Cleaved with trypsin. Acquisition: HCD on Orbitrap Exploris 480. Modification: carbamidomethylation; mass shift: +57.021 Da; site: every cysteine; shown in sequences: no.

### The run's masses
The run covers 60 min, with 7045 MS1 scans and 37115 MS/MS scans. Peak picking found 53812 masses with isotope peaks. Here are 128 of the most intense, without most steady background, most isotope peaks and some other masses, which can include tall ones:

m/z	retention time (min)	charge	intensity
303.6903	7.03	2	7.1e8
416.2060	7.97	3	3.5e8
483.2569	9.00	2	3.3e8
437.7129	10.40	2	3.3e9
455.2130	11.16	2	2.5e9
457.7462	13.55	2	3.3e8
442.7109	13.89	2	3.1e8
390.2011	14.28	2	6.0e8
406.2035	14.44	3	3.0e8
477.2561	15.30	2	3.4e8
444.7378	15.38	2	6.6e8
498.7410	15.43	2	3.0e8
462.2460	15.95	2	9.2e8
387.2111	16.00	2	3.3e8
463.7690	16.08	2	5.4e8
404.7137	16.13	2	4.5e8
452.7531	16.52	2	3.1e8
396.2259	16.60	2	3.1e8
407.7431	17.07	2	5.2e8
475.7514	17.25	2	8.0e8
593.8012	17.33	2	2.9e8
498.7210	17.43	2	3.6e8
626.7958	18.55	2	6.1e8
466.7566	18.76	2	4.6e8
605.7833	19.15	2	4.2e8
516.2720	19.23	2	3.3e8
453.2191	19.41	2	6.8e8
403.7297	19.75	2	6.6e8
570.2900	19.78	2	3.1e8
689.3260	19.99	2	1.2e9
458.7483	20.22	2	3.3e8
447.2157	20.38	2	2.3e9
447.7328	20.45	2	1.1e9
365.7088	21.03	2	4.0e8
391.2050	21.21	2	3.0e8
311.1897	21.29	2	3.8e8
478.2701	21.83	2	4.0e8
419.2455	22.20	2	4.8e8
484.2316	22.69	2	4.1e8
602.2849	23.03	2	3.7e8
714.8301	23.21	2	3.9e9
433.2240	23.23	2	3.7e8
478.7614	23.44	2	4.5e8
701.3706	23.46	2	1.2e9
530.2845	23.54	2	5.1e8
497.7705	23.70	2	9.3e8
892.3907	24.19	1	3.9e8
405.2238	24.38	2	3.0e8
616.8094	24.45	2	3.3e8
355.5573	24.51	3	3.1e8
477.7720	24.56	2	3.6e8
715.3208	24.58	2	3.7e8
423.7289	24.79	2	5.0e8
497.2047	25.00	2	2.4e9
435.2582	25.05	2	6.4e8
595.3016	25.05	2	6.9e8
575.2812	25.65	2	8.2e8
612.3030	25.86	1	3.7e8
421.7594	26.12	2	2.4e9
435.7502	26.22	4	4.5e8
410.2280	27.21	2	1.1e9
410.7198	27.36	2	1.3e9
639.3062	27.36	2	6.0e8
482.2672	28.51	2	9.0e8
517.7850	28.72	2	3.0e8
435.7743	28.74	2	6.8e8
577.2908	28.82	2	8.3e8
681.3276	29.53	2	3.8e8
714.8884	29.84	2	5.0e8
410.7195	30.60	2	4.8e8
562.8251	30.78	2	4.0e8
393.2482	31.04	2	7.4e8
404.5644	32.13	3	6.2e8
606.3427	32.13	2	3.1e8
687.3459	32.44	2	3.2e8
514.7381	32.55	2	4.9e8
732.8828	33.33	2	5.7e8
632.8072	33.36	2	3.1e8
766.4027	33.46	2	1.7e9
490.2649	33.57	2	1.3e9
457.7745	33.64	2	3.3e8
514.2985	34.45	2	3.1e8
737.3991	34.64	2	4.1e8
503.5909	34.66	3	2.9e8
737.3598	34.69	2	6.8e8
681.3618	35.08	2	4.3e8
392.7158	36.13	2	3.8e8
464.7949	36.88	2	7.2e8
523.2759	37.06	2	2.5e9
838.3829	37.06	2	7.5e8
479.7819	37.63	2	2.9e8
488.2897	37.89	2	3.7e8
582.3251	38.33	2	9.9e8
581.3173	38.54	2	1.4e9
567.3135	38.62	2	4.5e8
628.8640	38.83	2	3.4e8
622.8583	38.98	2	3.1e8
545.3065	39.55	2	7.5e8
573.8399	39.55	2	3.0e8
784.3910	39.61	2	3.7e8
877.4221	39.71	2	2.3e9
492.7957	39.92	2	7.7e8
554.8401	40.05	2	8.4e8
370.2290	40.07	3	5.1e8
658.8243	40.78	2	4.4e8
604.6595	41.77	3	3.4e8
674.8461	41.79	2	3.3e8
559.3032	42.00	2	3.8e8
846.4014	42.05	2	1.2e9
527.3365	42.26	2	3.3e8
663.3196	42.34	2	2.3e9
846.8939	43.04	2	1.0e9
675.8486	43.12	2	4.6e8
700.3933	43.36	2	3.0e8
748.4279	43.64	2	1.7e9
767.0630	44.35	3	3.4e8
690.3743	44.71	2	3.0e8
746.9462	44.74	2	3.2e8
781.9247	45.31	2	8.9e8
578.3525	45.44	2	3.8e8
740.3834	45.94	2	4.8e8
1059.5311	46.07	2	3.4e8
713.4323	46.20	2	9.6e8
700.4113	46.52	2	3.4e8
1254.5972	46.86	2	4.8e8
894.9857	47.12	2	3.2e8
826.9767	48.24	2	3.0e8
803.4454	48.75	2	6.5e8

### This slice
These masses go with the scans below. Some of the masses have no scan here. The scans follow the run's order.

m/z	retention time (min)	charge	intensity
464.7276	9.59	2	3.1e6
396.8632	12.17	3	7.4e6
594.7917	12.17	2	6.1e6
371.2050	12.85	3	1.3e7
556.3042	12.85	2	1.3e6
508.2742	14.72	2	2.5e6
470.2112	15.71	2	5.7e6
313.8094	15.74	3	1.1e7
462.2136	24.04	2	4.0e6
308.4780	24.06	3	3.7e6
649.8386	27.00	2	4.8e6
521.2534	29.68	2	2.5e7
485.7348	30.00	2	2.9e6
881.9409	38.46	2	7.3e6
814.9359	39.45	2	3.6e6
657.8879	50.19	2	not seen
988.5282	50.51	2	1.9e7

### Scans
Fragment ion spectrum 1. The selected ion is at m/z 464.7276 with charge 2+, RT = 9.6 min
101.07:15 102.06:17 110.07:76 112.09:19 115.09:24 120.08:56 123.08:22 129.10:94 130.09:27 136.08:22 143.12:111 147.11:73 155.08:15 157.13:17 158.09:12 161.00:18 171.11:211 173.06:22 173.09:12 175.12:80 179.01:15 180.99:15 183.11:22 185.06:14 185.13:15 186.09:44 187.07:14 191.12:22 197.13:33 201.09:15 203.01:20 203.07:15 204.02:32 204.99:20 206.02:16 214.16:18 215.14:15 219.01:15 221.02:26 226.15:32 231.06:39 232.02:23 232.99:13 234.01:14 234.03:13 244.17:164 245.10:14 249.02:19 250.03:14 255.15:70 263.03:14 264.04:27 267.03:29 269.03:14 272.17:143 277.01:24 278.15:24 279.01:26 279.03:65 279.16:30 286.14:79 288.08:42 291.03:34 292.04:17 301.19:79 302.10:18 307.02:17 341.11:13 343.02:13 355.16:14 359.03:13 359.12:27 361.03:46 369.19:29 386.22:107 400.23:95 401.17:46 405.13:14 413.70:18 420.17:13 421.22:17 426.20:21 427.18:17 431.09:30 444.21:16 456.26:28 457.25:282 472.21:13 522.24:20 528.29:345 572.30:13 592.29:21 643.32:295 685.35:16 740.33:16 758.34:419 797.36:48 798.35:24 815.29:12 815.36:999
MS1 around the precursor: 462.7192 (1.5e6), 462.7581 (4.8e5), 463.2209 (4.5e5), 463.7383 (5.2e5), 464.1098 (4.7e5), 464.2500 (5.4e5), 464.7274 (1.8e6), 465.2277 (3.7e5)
Call: LGDDAANPR 99%
Matched peaks: 815.36 (y8) | 758.34 (y7) | 528.29 (y5) | 643.32 (y6) | 457.25 (y4) | 171.11 (b2) | 272.17 (y2) | 143.12 (a2) | 386.22 (y3) | 175.12 (y1) | 286.14 (b3) | 255.15 (y2-NH3) | 797.36 (y8-H2O) | 401.17 (b4) | 186.09 (int AN) | 288.08 (int GDD) | 231.06 (int DD) | 369.19 (y3-NH3) | 359.12 (int GDDA) | 173.06 (int GD) | 112.09 (imm R-NH3) | 302.10 (int DDA) | 740.33 (y7-H2O) | 444.21 (a5) | 203.07 (int DD-CO) | 187.07 (int DA) | 472.21 (b5) | 158.09 (y1-NH3)

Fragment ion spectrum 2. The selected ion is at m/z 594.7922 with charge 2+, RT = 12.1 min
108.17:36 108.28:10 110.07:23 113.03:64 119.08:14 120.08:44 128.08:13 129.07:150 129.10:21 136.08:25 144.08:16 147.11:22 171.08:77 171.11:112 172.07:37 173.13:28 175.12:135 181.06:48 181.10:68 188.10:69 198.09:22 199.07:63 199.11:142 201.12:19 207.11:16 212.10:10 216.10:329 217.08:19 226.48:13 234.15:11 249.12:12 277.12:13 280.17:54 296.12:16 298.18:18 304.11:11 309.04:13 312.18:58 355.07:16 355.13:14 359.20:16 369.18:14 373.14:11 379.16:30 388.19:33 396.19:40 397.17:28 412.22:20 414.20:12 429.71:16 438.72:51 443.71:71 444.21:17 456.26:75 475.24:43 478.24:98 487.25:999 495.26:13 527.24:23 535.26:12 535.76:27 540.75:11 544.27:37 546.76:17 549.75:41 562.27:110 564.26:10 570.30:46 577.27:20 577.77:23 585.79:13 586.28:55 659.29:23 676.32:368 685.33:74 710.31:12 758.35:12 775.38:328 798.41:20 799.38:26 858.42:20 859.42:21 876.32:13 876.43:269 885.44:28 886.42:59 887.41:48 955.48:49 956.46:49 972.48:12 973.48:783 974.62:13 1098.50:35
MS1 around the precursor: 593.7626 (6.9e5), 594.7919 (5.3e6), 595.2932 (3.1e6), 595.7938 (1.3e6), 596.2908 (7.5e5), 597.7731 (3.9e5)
Call: TNPTVNSYHR 99%
Matched peaks: 487.25 (y8++) | 973.48 (y8) | 676.32 (y5) | 216.10 (b2) | 775.38 (y6) | 876.43 (y7) | 199.11 (int PT) | 175.12 (y1) | 171.11 (int PT-CO) | 562.27 (y4) | 478.24 (y8-H2O++) | 188.10 (a2) | 181.10 (int PT-H2O) | 199.07 (b2-NH3) | 312.18 (y2) | 586.28 (precursor-NH3++) | 280.17 (int PTV-H2O) | 438.72 (y7++) | 956.46 (y8-NH3) | 955.48 (y8-H2O) | 475.24 (y3) | 396.19 (b4-H2O) | 544.27 (y9++) | 388.19 (y6++) | 173.13 (int TV-CO) | 397.17 (b4-NH3) | 535.76 (y9-NH3++) | 136.08 (imm Y) | 110.07 (imm H) | 659.29 (y5-NH3) | 198.09 (b2-H2O) | 859.42 (y7-H2O isotope) | 412.22 (int NPTV) | 858.42 (y7-H2O) | 201.12 (int TV) | 298.18 (int PTV) | 296.12 (b3-NH3) | 429.71 (y7-H2O++) | 495.26 (b5-H2O) | 585.79 (precursor-H2O++) | 758.35 (y6-NH3) | 535.26 (y9-H2O++) | 414.20 (b4) | 212.10 (int NP)

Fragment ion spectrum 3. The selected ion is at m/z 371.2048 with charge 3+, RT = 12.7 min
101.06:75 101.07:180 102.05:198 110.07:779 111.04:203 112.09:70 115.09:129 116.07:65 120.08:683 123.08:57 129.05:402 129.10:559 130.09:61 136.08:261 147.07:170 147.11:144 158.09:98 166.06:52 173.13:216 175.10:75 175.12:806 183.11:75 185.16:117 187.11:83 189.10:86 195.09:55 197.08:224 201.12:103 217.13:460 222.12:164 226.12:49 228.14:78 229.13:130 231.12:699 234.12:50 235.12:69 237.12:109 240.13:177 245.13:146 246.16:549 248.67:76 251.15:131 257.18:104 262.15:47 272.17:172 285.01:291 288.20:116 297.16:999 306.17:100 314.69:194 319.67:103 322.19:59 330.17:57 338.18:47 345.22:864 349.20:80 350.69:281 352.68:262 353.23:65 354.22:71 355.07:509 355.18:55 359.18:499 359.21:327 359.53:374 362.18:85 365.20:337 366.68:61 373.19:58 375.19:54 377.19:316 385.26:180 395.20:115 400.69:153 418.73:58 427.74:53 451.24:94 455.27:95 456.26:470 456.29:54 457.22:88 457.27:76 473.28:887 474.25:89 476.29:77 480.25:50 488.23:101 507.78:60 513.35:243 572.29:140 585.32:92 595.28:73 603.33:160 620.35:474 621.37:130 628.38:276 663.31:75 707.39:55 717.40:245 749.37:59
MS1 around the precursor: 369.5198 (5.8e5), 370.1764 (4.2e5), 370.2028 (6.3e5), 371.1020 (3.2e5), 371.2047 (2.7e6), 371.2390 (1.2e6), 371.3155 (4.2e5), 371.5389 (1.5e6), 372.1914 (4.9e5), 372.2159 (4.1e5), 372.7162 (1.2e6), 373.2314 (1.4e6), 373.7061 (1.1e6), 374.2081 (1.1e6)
Call: EKHPFQVAR 99%
Matched peaks: 473.28 (y4) | 345.22 (y3) | 175.12 (y1) | 110.07 (imm H) | 120.08 (imm F) | 246.16 (y2) | 620.35 (y5) | 456.26 (y4-NH3) | 217.13 (int PF-CO) | 365.20 (precursor-H2O+++) | 359.21 (y6++) | 377.19 (b3-H2O) | 350.69 (y6-NH3++) | 717.40 (y6) | 102.05 (a1) | 101.07 (imm Q) | 240.13 (b2-H2O) | 603.33 (y5-NH3) | 245.13 (int PF) | 229.13 (y2-NH3) | 395.20 (b3) | 158.09 (y1-NH3) | 455.27 (y4-H2O) | 474.25 (b4-H2O) | 189.10 (b3-H2O++) | 112.09 (imm R-NH3) | 235.12 (int HP) | 749.37 (b6-H2O) | 373.19 (int PFQ) | 375.19 (b6-H2O++) | 427.74 (y7++)

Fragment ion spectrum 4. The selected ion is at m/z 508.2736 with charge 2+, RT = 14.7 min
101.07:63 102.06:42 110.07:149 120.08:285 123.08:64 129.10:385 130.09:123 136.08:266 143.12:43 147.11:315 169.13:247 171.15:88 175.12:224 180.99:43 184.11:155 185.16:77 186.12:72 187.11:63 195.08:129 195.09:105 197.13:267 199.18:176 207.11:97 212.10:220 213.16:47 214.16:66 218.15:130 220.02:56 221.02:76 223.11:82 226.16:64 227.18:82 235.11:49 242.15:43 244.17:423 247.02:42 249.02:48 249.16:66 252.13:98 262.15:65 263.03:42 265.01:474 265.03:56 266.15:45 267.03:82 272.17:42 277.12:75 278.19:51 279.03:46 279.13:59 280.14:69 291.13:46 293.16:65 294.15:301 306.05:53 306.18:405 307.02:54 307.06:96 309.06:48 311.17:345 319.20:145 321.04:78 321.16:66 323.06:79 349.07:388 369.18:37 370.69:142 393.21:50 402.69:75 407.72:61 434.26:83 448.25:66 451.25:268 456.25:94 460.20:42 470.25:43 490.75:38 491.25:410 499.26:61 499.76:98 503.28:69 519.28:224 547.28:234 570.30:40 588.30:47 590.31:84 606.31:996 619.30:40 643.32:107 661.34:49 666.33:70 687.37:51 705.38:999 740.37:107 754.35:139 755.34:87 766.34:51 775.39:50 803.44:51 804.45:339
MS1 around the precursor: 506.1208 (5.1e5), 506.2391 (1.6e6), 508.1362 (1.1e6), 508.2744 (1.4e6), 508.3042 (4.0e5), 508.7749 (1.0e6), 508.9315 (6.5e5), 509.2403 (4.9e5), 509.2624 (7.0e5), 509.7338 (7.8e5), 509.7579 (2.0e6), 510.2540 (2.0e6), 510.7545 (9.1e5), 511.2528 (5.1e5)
Call: NPVVSAETAK 99%
Matched peaks: 705.38 (y7) | 606.31 (y6) | 129.10 (y1-H2O) | 311.17 (b3) | 804.45 (y8) | 147.11 (y1) | 294.15 (b3-NH3) | 451.25 (y9++) | 519.28 (y5) | 212.10 (b2) | 184.11 (a2) | 319.20 (y3) | 218.15 (y2) | 195.08 (b2-NH3) | 130.09 (y1-NH3) | 499.76 (precursor-NH3++) | 448.25 (y4) | 293.16 (b3-H2O) | 687.37 (y7-H2O) | 393.21 (b4-NH3) | 588.30 (y6-H2O) | 102.06 (imm E)

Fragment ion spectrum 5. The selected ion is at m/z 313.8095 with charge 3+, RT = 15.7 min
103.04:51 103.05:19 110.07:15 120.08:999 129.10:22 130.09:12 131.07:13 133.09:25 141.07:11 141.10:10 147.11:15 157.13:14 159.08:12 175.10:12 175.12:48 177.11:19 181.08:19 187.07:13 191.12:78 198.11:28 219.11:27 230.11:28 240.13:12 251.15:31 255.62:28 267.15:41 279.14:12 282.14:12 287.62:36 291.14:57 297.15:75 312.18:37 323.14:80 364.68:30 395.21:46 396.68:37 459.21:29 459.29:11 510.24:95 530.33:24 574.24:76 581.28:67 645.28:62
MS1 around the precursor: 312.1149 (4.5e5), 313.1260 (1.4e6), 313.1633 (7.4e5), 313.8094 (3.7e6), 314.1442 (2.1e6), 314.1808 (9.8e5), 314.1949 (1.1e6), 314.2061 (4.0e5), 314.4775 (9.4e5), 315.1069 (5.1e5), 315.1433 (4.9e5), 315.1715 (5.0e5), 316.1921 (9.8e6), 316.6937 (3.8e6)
Call: FFADM[+15.9949]HR 99%
Matched peaks: 120.08 (imm F) | 510.24 (y4-CH4SO) | 323.14 (y5++) | 191.12 (int FA-CO) | 574.24 (y4) | 581.28 (y5-CH4SO) | 645.28 (y5) | 291.14 (y5-CH4SO++) | 175.12 (y1) | 395.21 (y3-CH4SO) | 267.15 (a2) | 396.68 (y6++) | 312.18 (y2) | 287.62 (y4++) | 364.68 (y6-CH4SO++) | 459.21 (y3) | 255.62 (y4-CH4SO++) | 198.11 (y3-CH4SO++) | 230.11 (y3++) | 219.11 (int FA) | 110.07 (imm H) | 187.07 (int AD) | 159.08 (int AD-CO)

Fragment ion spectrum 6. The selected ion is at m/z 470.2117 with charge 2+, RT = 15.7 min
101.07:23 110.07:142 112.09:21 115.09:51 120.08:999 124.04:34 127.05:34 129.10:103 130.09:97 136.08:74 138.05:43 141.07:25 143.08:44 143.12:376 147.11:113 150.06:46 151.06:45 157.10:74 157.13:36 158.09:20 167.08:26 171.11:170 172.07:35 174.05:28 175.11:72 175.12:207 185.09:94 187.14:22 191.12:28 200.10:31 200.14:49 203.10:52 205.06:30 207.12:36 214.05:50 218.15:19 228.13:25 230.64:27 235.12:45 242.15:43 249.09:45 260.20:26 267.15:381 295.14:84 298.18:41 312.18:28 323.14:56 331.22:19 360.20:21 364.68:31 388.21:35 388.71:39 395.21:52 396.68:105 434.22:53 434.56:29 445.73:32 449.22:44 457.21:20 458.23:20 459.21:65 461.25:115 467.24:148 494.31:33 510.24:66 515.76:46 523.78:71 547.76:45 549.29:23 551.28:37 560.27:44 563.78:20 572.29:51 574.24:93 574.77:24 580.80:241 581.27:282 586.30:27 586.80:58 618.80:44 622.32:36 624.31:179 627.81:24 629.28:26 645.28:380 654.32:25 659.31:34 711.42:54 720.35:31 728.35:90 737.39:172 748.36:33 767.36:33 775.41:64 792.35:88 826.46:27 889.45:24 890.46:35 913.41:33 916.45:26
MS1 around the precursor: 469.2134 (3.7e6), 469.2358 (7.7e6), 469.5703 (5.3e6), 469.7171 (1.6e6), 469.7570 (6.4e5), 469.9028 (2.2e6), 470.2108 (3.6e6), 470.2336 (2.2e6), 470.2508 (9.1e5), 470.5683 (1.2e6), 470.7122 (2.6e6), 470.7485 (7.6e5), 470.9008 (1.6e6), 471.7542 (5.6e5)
The same neutral mass as scan 5, at another charge and at about the same time. Shared peaks include scan 5's y1, y2, y3, y4, y5, y5++ and y6++.
Call: FFADM[+15.9949]HR 99%
Matched peaks: 120.08 (imm F) | 267.15 (a2) | 645.28 (y5) | 175.12 (y1) | 110.07 (imm H) | 396.68 (y6++) | 574.24 (y4) | 728.35 (y6-CH4SO) | 792.35 (y6) | 295.14 (b2) | 510.24 (y4-CH4SO) | 459.21 (y3) | 323.14 (y5++) | 395.21 (y3-CH4SO) | 364.68 (y6-CH4SO++) | 312.18 (y2) | 112.09 (imm R-NH3) | 158.09 (y1-NH3)

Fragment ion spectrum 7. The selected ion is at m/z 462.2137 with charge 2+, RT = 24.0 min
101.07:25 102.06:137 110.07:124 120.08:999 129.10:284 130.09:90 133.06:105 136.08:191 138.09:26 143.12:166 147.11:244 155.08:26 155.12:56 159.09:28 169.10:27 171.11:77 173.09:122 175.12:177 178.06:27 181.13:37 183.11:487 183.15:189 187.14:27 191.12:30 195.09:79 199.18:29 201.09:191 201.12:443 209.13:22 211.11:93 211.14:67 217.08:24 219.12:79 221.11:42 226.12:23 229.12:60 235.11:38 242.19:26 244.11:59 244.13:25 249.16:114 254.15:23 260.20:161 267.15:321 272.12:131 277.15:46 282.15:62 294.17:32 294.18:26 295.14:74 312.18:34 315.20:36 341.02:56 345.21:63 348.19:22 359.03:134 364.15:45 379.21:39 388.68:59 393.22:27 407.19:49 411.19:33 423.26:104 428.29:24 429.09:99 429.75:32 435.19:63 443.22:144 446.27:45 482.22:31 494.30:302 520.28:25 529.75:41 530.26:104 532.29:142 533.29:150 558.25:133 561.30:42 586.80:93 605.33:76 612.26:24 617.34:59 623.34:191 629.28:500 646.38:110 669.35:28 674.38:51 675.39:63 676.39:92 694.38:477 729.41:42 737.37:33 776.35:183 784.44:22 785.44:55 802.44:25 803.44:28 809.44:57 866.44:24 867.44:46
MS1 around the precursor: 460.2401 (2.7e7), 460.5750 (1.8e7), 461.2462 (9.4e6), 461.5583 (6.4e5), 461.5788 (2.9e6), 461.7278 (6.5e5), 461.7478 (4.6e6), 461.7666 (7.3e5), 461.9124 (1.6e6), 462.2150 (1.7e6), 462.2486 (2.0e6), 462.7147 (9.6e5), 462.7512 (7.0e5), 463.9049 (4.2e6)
Against scan 5, the neutral mass is about 15.99 Da lighter. Recurring here: that scan's y1 and y2. Shifted by that mass, divided by the ion's charge: that scan's y3 to 443.22, y4 to 558.25, y5 to 629.28, y6++ to 388.68.
Call: FFADMHR 99%
Matched peaks: 120.08 (imm F) | 629.28 (y5) | 267.15 (a2) | 776.35 (y6) | 175.12 (y1) | 443.22 (y3) | 558.25 (y4) | 110.07 (imm H) | 295.14 (b2) | 388.68 (y6++) | 312.18 (y2) | 294.17 (y2-H2O)

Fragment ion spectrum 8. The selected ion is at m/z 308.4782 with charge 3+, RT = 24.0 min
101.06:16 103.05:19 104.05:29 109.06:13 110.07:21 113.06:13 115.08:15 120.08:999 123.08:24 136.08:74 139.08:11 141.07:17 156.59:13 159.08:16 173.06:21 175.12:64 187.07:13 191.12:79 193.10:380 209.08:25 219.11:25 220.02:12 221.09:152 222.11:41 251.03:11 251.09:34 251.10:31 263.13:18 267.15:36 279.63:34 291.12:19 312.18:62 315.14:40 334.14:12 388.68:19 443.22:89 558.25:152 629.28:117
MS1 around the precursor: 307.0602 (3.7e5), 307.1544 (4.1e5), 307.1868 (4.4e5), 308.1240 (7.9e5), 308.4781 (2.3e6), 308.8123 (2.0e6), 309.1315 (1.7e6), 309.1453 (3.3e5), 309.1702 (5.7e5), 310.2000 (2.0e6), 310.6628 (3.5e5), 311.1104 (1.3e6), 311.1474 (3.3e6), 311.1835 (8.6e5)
Same neutral mass as scan 7, in a different charge state and at about the same time. Recurring here: that scan's y1, y2, y3, y4, y5 and y6++.
Call: FFADMHR 99%
Matched peaks: 120.08 (imm F) | 558.25 (y4) | 629.28 (y5) | 443.22 (y3) | 191.12 (int FA-CO) | 175.12 (y1) | 312.18 (y2) | 222.11 (y3++) | 315.14 (y5++) | 267.15 (a2) | 279.63 (y4++) | 104.05 (imm M) | 219.11 (int FA) | 110.07 (imm H) | 388.68 (y6++) | 159.08 (int AD-CO) | 187.07 (int AD) | 156.59 (y2++) | 334.14 (int FAD)

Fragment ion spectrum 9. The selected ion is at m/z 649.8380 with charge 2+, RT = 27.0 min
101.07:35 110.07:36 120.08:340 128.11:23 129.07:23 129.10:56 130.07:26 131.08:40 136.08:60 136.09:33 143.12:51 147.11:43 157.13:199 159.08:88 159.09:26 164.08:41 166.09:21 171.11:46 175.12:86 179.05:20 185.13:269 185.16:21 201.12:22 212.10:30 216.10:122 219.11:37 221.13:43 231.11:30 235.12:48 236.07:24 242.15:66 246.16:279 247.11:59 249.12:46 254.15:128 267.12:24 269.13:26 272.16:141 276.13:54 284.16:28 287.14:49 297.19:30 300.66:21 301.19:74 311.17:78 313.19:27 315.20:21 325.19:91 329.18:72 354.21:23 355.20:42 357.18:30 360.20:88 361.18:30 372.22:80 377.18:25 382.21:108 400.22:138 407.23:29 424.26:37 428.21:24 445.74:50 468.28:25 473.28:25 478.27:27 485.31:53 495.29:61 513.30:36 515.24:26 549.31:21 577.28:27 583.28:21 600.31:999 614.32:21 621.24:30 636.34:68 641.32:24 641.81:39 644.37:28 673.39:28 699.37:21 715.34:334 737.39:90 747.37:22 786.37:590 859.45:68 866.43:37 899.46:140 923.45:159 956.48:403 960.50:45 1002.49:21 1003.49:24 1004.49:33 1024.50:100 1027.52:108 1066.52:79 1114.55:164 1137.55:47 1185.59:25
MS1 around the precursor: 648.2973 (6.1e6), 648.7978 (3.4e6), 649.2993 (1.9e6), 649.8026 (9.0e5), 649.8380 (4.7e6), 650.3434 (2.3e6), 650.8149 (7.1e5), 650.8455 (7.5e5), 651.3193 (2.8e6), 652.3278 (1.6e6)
Call: LASAGLADPAADAR 99%
Matched peaks: 600.31 (y6) | 786.37 (y8) | 956.48 (y10) | 715.34 (y7) | 246.16 (y2) | 185.13 (b2) | 157.13 (a2) | 1114.55 (y12) | 272.16 (b3) | 899.46 (y9) | 400.22 (b5) | 254.15 (b3-H2O) | 216.10 (int SAG) | 1027.52 (y11) | 382.21 (b5-H2O) | 325.19 (b4-H2O) | 159.08 (int AS) | 175.12 (y1) | 372.22 (a5) | 329.18 (int SAGL) | 242.15 (int AGL) | 495.29 (b6-H2O) | 485.31 (a6) | 143.12 (int GL-CO) | 287.14 (int ASAG) | 171.11 (int GL) | 131.08 (int AS-CO) | 513.30 (b6) | 101.07 (int AG-CO) | 357.18 (int GLAD) | 361.18 (y3) | 313.19 (int AGLA) | 1185.59 (y13) | 129.07 (int AG) | 583.28 (y6-NH3) | 699.37 (b8)

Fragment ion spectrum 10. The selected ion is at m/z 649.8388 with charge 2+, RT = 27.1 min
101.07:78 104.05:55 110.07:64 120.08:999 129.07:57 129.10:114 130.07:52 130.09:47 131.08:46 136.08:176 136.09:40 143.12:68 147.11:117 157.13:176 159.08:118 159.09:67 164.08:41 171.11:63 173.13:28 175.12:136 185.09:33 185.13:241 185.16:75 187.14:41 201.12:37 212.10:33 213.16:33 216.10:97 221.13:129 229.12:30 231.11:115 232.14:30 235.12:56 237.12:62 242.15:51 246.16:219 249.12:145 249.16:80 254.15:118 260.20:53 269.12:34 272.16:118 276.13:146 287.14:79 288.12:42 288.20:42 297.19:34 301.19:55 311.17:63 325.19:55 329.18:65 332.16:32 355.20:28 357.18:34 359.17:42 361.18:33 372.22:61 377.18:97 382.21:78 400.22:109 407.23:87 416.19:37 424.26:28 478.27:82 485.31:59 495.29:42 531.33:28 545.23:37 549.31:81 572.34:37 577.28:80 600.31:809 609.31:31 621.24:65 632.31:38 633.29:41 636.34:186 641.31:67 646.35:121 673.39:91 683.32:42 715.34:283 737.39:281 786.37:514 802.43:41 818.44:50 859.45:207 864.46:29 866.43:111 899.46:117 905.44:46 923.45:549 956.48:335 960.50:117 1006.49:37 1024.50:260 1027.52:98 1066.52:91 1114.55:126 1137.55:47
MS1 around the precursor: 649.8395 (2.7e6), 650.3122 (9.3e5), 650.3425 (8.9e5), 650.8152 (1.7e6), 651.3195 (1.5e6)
Same precursor as scan 9 and at about the same time. Recurring here: scan 9's y3, y6, y7, y8, y9, y10, y11 and y12.
Call: LASAGLADPAADAR 99%
Matched peaks: 600.31 (y6) | 786.37 (y8) | 956.48 (y10) | 715.34 (y7) | 185.13 (b2) | 246.16 (y2) | 157.13 (a2) | 175.12 (y1) | 1114.55 (y12) | 272.16 (b3) | 254.15 (b3-H2O) | 899.46 (y9) | 400.22 (b5) | 1027.52 (y11) | 216.10 (int SAG) | 287.14 (int ASAG) | 382.21 (b5-H2O) | 329.18 (int SAGL) | 372.22 (a5) | 325.19 (b4-H2O) | 242.15 (int AGL) | 495.29 (b6-H2O) | 357.18 (int GLAD) | 361.18 (y3)

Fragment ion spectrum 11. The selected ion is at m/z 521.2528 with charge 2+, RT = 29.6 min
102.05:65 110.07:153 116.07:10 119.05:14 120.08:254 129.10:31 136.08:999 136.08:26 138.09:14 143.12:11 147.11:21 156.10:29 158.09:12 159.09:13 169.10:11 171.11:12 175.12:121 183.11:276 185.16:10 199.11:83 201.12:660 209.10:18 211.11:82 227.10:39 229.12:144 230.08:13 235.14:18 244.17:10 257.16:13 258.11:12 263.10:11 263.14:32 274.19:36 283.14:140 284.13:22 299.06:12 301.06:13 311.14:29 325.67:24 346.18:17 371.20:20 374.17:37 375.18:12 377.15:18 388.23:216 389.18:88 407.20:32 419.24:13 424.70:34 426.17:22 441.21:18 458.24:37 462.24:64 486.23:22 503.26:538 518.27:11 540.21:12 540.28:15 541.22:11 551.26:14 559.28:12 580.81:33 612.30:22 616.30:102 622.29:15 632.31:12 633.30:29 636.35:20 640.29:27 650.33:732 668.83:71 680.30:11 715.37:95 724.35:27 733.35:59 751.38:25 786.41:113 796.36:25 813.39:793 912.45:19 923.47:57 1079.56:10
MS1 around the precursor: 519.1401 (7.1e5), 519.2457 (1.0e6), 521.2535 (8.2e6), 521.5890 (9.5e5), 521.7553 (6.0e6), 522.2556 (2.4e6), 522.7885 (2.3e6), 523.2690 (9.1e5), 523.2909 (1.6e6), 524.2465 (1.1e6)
Call: EVYFDNVR 99%
Matched peaks: 136.08 (imm Y) | 813.39 (y6) | 650.33 (y5) | 201.12 (a2) | 503.26 (y4) | 120.08 (imm F) | 388.23 (y3) | 229.12 (b2) | 283.14 (int YF-CO) | 175.12 (y1) | 211.11 (b2-H2O) | 102.05 (a1) | 374.17 (b3-H2O) | 274.19 (y2) | 263.14 (int VY) | 407.20 (y6++) | 311.14 (int YF) | 633.30 (y5-NH3) | 796.36 (y6-NH3) | 325.67 (y5++) | 486.23 (y4-NH3) | 426.17 (int YFD) | 371.20 (y3-NH3) | 912.45 (y7) | 235.14 (int VY-CO) | 377.15 (int FDN) | 257.16 (y2-NH3) | 230.08 (int DN) | 540.21 (int YFDN) | 632.31 (y5-H2O) | 158.09 (y1-NH3) | 263.10 (int FD)

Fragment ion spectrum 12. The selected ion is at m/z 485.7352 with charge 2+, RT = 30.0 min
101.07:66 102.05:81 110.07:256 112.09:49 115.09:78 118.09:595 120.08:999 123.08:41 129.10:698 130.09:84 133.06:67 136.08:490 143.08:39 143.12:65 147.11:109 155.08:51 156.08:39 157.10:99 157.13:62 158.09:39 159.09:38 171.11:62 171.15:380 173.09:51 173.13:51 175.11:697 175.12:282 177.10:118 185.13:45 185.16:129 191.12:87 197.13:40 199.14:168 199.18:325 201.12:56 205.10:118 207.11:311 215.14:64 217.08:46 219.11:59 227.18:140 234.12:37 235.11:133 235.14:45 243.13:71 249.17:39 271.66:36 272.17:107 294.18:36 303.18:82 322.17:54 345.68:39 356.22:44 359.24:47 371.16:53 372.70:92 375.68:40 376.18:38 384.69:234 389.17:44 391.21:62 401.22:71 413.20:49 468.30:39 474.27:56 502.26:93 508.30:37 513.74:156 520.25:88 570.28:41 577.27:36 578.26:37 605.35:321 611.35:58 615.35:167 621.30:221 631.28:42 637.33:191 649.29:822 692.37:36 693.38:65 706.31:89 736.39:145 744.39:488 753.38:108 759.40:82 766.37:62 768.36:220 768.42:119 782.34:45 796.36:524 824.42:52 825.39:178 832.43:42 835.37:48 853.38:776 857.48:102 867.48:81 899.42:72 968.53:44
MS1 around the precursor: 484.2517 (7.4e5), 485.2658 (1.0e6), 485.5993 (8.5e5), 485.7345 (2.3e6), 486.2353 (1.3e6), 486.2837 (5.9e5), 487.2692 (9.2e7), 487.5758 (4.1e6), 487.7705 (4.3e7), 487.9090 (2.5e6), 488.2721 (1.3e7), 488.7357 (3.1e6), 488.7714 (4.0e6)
Call: AYREEFGV 99%
Matched peaks: 120.08 (imm F) | 649.29 (b5) | 853.38 (b7) | 175.11 (y2) | 118.09 (y1) | 796.36 (b6) | 136.08 (imm Y) | 207.11 (a2) | 621.30 (a5) | 768.36 (a6) | 825.39 (a7) | 235.11 (b2) | 157.10 (y2-H2O) | 520.25 (b4) | 102.05 (imm E) | 899.42 (y7) | 391.21 (b3) | 322.17 (y3) | 112.09 (imm R-NH3) | 835.37 (b7-H2O) | 631.28 (b5-H2O) | 578.26 (int YREE)

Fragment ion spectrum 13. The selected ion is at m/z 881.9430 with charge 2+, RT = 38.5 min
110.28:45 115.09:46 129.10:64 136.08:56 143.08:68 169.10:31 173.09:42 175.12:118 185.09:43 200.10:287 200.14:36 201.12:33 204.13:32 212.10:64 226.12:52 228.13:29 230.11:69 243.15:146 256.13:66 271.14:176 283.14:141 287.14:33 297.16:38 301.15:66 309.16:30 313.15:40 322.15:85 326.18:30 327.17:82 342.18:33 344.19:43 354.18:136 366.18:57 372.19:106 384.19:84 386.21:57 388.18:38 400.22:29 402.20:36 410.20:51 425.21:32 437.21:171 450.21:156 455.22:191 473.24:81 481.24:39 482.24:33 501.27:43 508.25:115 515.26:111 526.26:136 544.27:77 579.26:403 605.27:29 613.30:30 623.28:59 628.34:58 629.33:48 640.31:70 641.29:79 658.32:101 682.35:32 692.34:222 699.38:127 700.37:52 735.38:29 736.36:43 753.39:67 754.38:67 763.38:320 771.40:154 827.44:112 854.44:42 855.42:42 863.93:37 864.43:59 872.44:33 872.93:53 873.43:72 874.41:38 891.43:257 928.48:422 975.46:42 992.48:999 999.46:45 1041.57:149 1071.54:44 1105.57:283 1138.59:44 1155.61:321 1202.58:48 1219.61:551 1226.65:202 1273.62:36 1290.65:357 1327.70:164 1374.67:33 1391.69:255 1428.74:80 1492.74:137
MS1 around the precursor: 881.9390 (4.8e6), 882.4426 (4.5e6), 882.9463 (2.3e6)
Call: AAGATTANITQAIEQM[+15.9949]R 99%
Matched peaks: 992.48 (y8) | 1219.61 (y10) | 928.48 (y8-CH4SO) | 579.26 (y4) | 1290.65 (y11) | 1155.61 (y10-CH4SO) | 763.38 (y6) | 200.10 (b3) | 1105.57 (y9) | 891.43 (y7) | 1391.69 (y12) | 692.34 (y5) | 1226.65 (y11-CH4SO) | 455.22 (b6-H2O) | 271.14 (b4) | 1327.70 (y12-CH4SO) | 450.21 (y3) | 771.40 (b9) | 1041.57 (y9-CH4SO) | 243.15 (a4) | 283.14 (int TQA-H2O) | 1492.74 (y13) | 526.26 (b7-H2O) | 354.18 (b5-H2O) | 699.38 (y6-CH4SO) | 175.12 (y1) | 827.44 (y7-CH4SO) | 515.26 (y4-CH4SO) | 372.19 (b5) | 658.32 (b8) | 322.15 (y2) | 473.24 (b6) | 1428.74 (y13-CH4SO) | 641.29 (b8-NH3) | 544.27 (b7) | 873.43 (precursor-NH3++) | 640.31 (b8-H2O) | 230.11 (int TQ) | 143.08 (b2) | 753.39 (b9-H2O) | 754.38 (b9-NH3) | 301.15 (int TQA) | 212.10 (int TQ-H2O) | 628.34 (y5-CH4SO) | 386.21 (y3-CH4SO) | 872.93 (precursor-H2O++) | 1202.58 (y10-NH3) | 115.09 (a2) | 1071.54 (b12) | 344.19 (a5) | 975.46 (y8-NH3) | 854.44 (b10-H2O) | 173.09 (int AT) | 855.42 (b10-NH3) | 388.18 (int TTAN) | 874.41 (y7-NH3) | 200.14 (int NI-CO) | 1273.62 (y11-NH3) | 872.44 (b10) | 287.14 (int TAN) | 1374.67 (y12-NH3) | 228.13 (int NI) | 400.22 (int TANI)

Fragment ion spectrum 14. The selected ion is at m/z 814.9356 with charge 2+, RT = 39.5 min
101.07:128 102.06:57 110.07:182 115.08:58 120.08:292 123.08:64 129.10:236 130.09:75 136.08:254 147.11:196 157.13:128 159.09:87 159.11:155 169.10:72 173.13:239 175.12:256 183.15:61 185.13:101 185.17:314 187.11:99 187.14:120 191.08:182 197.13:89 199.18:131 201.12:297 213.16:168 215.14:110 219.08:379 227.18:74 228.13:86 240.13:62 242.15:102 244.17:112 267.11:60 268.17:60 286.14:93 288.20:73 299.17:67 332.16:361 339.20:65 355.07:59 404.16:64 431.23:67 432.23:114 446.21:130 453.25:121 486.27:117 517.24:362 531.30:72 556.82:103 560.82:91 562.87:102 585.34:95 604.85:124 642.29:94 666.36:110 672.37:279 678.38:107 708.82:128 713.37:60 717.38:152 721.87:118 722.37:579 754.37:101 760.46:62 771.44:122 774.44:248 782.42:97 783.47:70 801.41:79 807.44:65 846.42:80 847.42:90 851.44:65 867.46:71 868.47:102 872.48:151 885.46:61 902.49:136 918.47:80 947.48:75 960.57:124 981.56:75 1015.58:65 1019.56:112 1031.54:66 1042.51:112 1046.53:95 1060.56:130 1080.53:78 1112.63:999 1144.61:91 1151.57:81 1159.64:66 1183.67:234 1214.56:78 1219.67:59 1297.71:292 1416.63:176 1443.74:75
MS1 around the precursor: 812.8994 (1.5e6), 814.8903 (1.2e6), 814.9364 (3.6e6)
Call: M[+15.9949]ALNAPIQGTAADIVK 99%
Matched peaks: 1112.63 (y11) | 219.08 (b2) | 517.24 (b5) | 332.16 (b3) | 1297.71 (y13) | 774.44 (y8) | 129.10 (y1-H2O) | 1183.67 (y12) | 147.11 (y1) | 191.08 (a2) | 902.49 (y9) | 446.21 (b4) | 101.07 (imm Q) | 453.25 (b5-CH4SO) | 556.82 (y11++) | 130.09 (y1-NH3) | 299.17 (int ALN) | 339.20 (int PIQ) | 1015.58 (y10) | 268.17 (b3-CH4SO)

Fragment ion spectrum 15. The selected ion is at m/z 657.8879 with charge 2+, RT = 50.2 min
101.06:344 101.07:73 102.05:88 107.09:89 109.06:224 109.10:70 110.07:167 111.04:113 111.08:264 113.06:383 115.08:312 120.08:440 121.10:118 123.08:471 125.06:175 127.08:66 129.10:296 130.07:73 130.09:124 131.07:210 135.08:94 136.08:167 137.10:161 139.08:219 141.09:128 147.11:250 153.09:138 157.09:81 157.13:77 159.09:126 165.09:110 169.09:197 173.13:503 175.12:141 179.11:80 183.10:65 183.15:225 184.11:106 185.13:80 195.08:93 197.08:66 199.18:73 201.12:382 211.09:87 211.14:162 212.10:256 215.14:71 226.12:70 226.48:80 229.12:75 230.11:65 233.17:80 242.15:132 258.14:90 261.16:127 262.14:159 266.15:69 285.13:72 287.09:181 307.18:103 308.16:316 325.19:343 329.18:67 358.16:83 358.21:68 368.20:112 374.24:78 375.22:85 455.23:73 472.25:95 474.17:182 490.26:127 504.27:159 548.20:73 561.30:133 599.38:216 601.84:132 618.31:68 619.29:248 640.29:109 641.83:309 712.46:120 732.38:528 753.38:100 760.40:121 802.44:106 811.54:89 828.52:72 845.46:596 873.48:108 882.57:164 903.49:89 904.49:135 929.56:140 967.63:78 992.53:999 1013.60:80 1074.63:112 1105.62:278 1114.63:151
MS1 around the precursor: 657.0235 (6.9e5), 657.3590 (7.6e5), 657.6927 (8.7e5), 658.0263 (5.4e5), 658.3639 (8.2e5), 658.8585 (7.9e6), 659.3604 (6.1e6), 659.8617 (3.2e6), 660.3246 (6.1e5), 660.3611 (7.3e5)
Call: SLTMAVLPLLEK 90%
Matched peaks: 173.13 (a2) | 201.12 (b2) | 129.10 (y1-H2O) | 147.11 (y1) | 599.38 (y5) | 882.57 (y8) | 130.09 (y1-NH3) | 712.46 (y6) | 258.14 (y2-H2O) | 102.05 (imm E) | 1013.60 (y9)
Looks chimeric with: NPLFLLDEIDK [z=2] - 212.10 (b2) | 262.14 (y2) | 325.19 (b3) | 375.22 (y3) | 472.25 (b4) | 504.27 (y4) | 619.29 (y5) | 732.38 (y6) | 845.46 (y7) | 992.53 (y8) | 1105.62 (y9)

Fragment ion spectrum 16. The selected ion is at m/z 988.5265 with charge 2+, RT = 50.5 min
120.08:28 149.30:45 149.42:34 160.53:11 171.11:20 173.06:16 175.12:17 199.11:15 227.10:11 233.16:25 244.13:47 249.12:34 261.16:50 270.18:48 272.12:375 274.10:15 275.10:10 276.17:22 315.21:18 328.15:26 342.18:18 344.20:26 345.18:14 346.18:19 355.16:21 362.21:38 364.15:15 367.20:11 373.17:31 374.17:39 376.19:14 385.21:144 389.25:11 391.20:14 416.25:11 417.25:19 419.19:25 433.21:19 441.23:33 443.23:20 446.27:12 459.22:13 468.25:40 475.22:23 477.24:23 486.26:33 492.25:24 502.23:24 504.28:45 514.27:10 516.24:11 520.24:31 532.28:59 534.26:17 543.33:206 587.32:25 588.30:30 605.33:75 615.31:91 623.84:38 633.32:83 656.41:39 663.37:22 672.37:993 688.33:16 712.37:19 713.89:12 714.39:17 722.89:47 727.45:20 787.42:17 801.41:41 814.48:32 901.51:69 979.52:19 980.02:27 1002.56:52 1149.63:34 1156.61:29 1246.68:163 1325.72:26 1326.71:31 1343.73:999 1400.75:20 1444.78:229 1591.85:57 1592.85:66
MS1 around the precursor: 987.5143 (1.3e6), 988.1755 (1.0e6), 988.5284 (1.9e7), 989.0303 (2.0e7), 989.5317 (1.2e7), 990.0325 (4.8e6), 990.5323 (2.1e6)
Call: DGVLFTPPFTSSALPGITR 99%
Matched peaks: 1343.73 (y13) | 672.37 (y13++) | 272.12 (b3) | 1444.78 (y14) | 543.33 (y5) | 1246.68 (y12) | 385.21 (b4) | 615.31 (b6-H2O) | 633.32 (b6) | 605.33 (a6) | 901.51 (y9) | 1592.85 (y15 isotope) | 532.28 (b5) | 1591.85 (y15) | 1002.56 (y10) | 261.16 (int LF) | 270.18 (int GVL) | 244.13 (a3) | 722.89 (y14++) | 504.28 (a5) | 656.41 (y6) | 362.21 (int LFT) | 623.84 (y12++) | 1149.63 (y11) | 249.12 (int FT) | 814.48 (y8) | 520.24 (int PFTSS) | 1326.71 (y13-NH3) | 120.08 (imm F) | 980.02 (precursor-H2O++ isotope) | 1325.72 (y13-H2O) | 344.20 (int LFT-H2O) | 233.16 (int LF-CO) | 663.37 (y13-H2O++) | 276.17 (y2) | 443.23 (int FTPP) | 727.45 (y7) | 171.11 (int GI) | 979.52 (precursor-H2O++) | 346.18 (int FTP) | 433.21 (int PFTS) | 417.25 (int GVLF) | 712.37 (b7-H2O) | 342.18 (int PPF) | 175.12 (y1) | 787.42 (y15-H2O++) | 714.39 (y14-H2O++ isotope) | 173.06 (b2) | 199.11 (int TP) | 713.89 (y14-H2O++) | 446.27 (y4) | 367.20 (b4-H2O) | 389.25 (y3) | 514.27 (b5-H2O)

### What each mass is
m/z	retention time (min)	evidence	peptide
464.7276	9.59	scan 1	LGDDAANPR
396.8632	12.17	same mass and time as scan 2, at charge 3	TNPTVNSYHR
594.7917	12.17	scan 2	TNPTVNSYHR
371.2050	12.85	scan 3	EKHPFQVAR
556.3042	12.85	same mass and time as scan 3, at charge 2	EKHPFQVAR
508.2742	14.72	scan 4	NPVVSAETAK
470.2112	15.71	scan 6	FFADM[+15.9949]HR
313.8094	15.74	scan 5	FFADM[+15.9949]HR
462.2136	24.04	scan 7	FFADMHR
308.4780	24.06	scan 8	FFADMHR
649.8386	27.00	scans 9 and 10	LASAGLADPAADAR
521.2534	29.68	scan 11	EVYFDNVR
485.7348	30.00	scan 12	AYREEFGV
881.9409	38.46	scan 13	AAGATTANITQAIEQM[+15.9949]R
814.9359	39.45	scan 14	M[+15.9949]ALNAPIQGTAADIVK
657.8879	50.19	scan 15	SLTMAVLPLLEK
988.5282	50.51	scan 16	DGVLFTPPFTSSALPGITR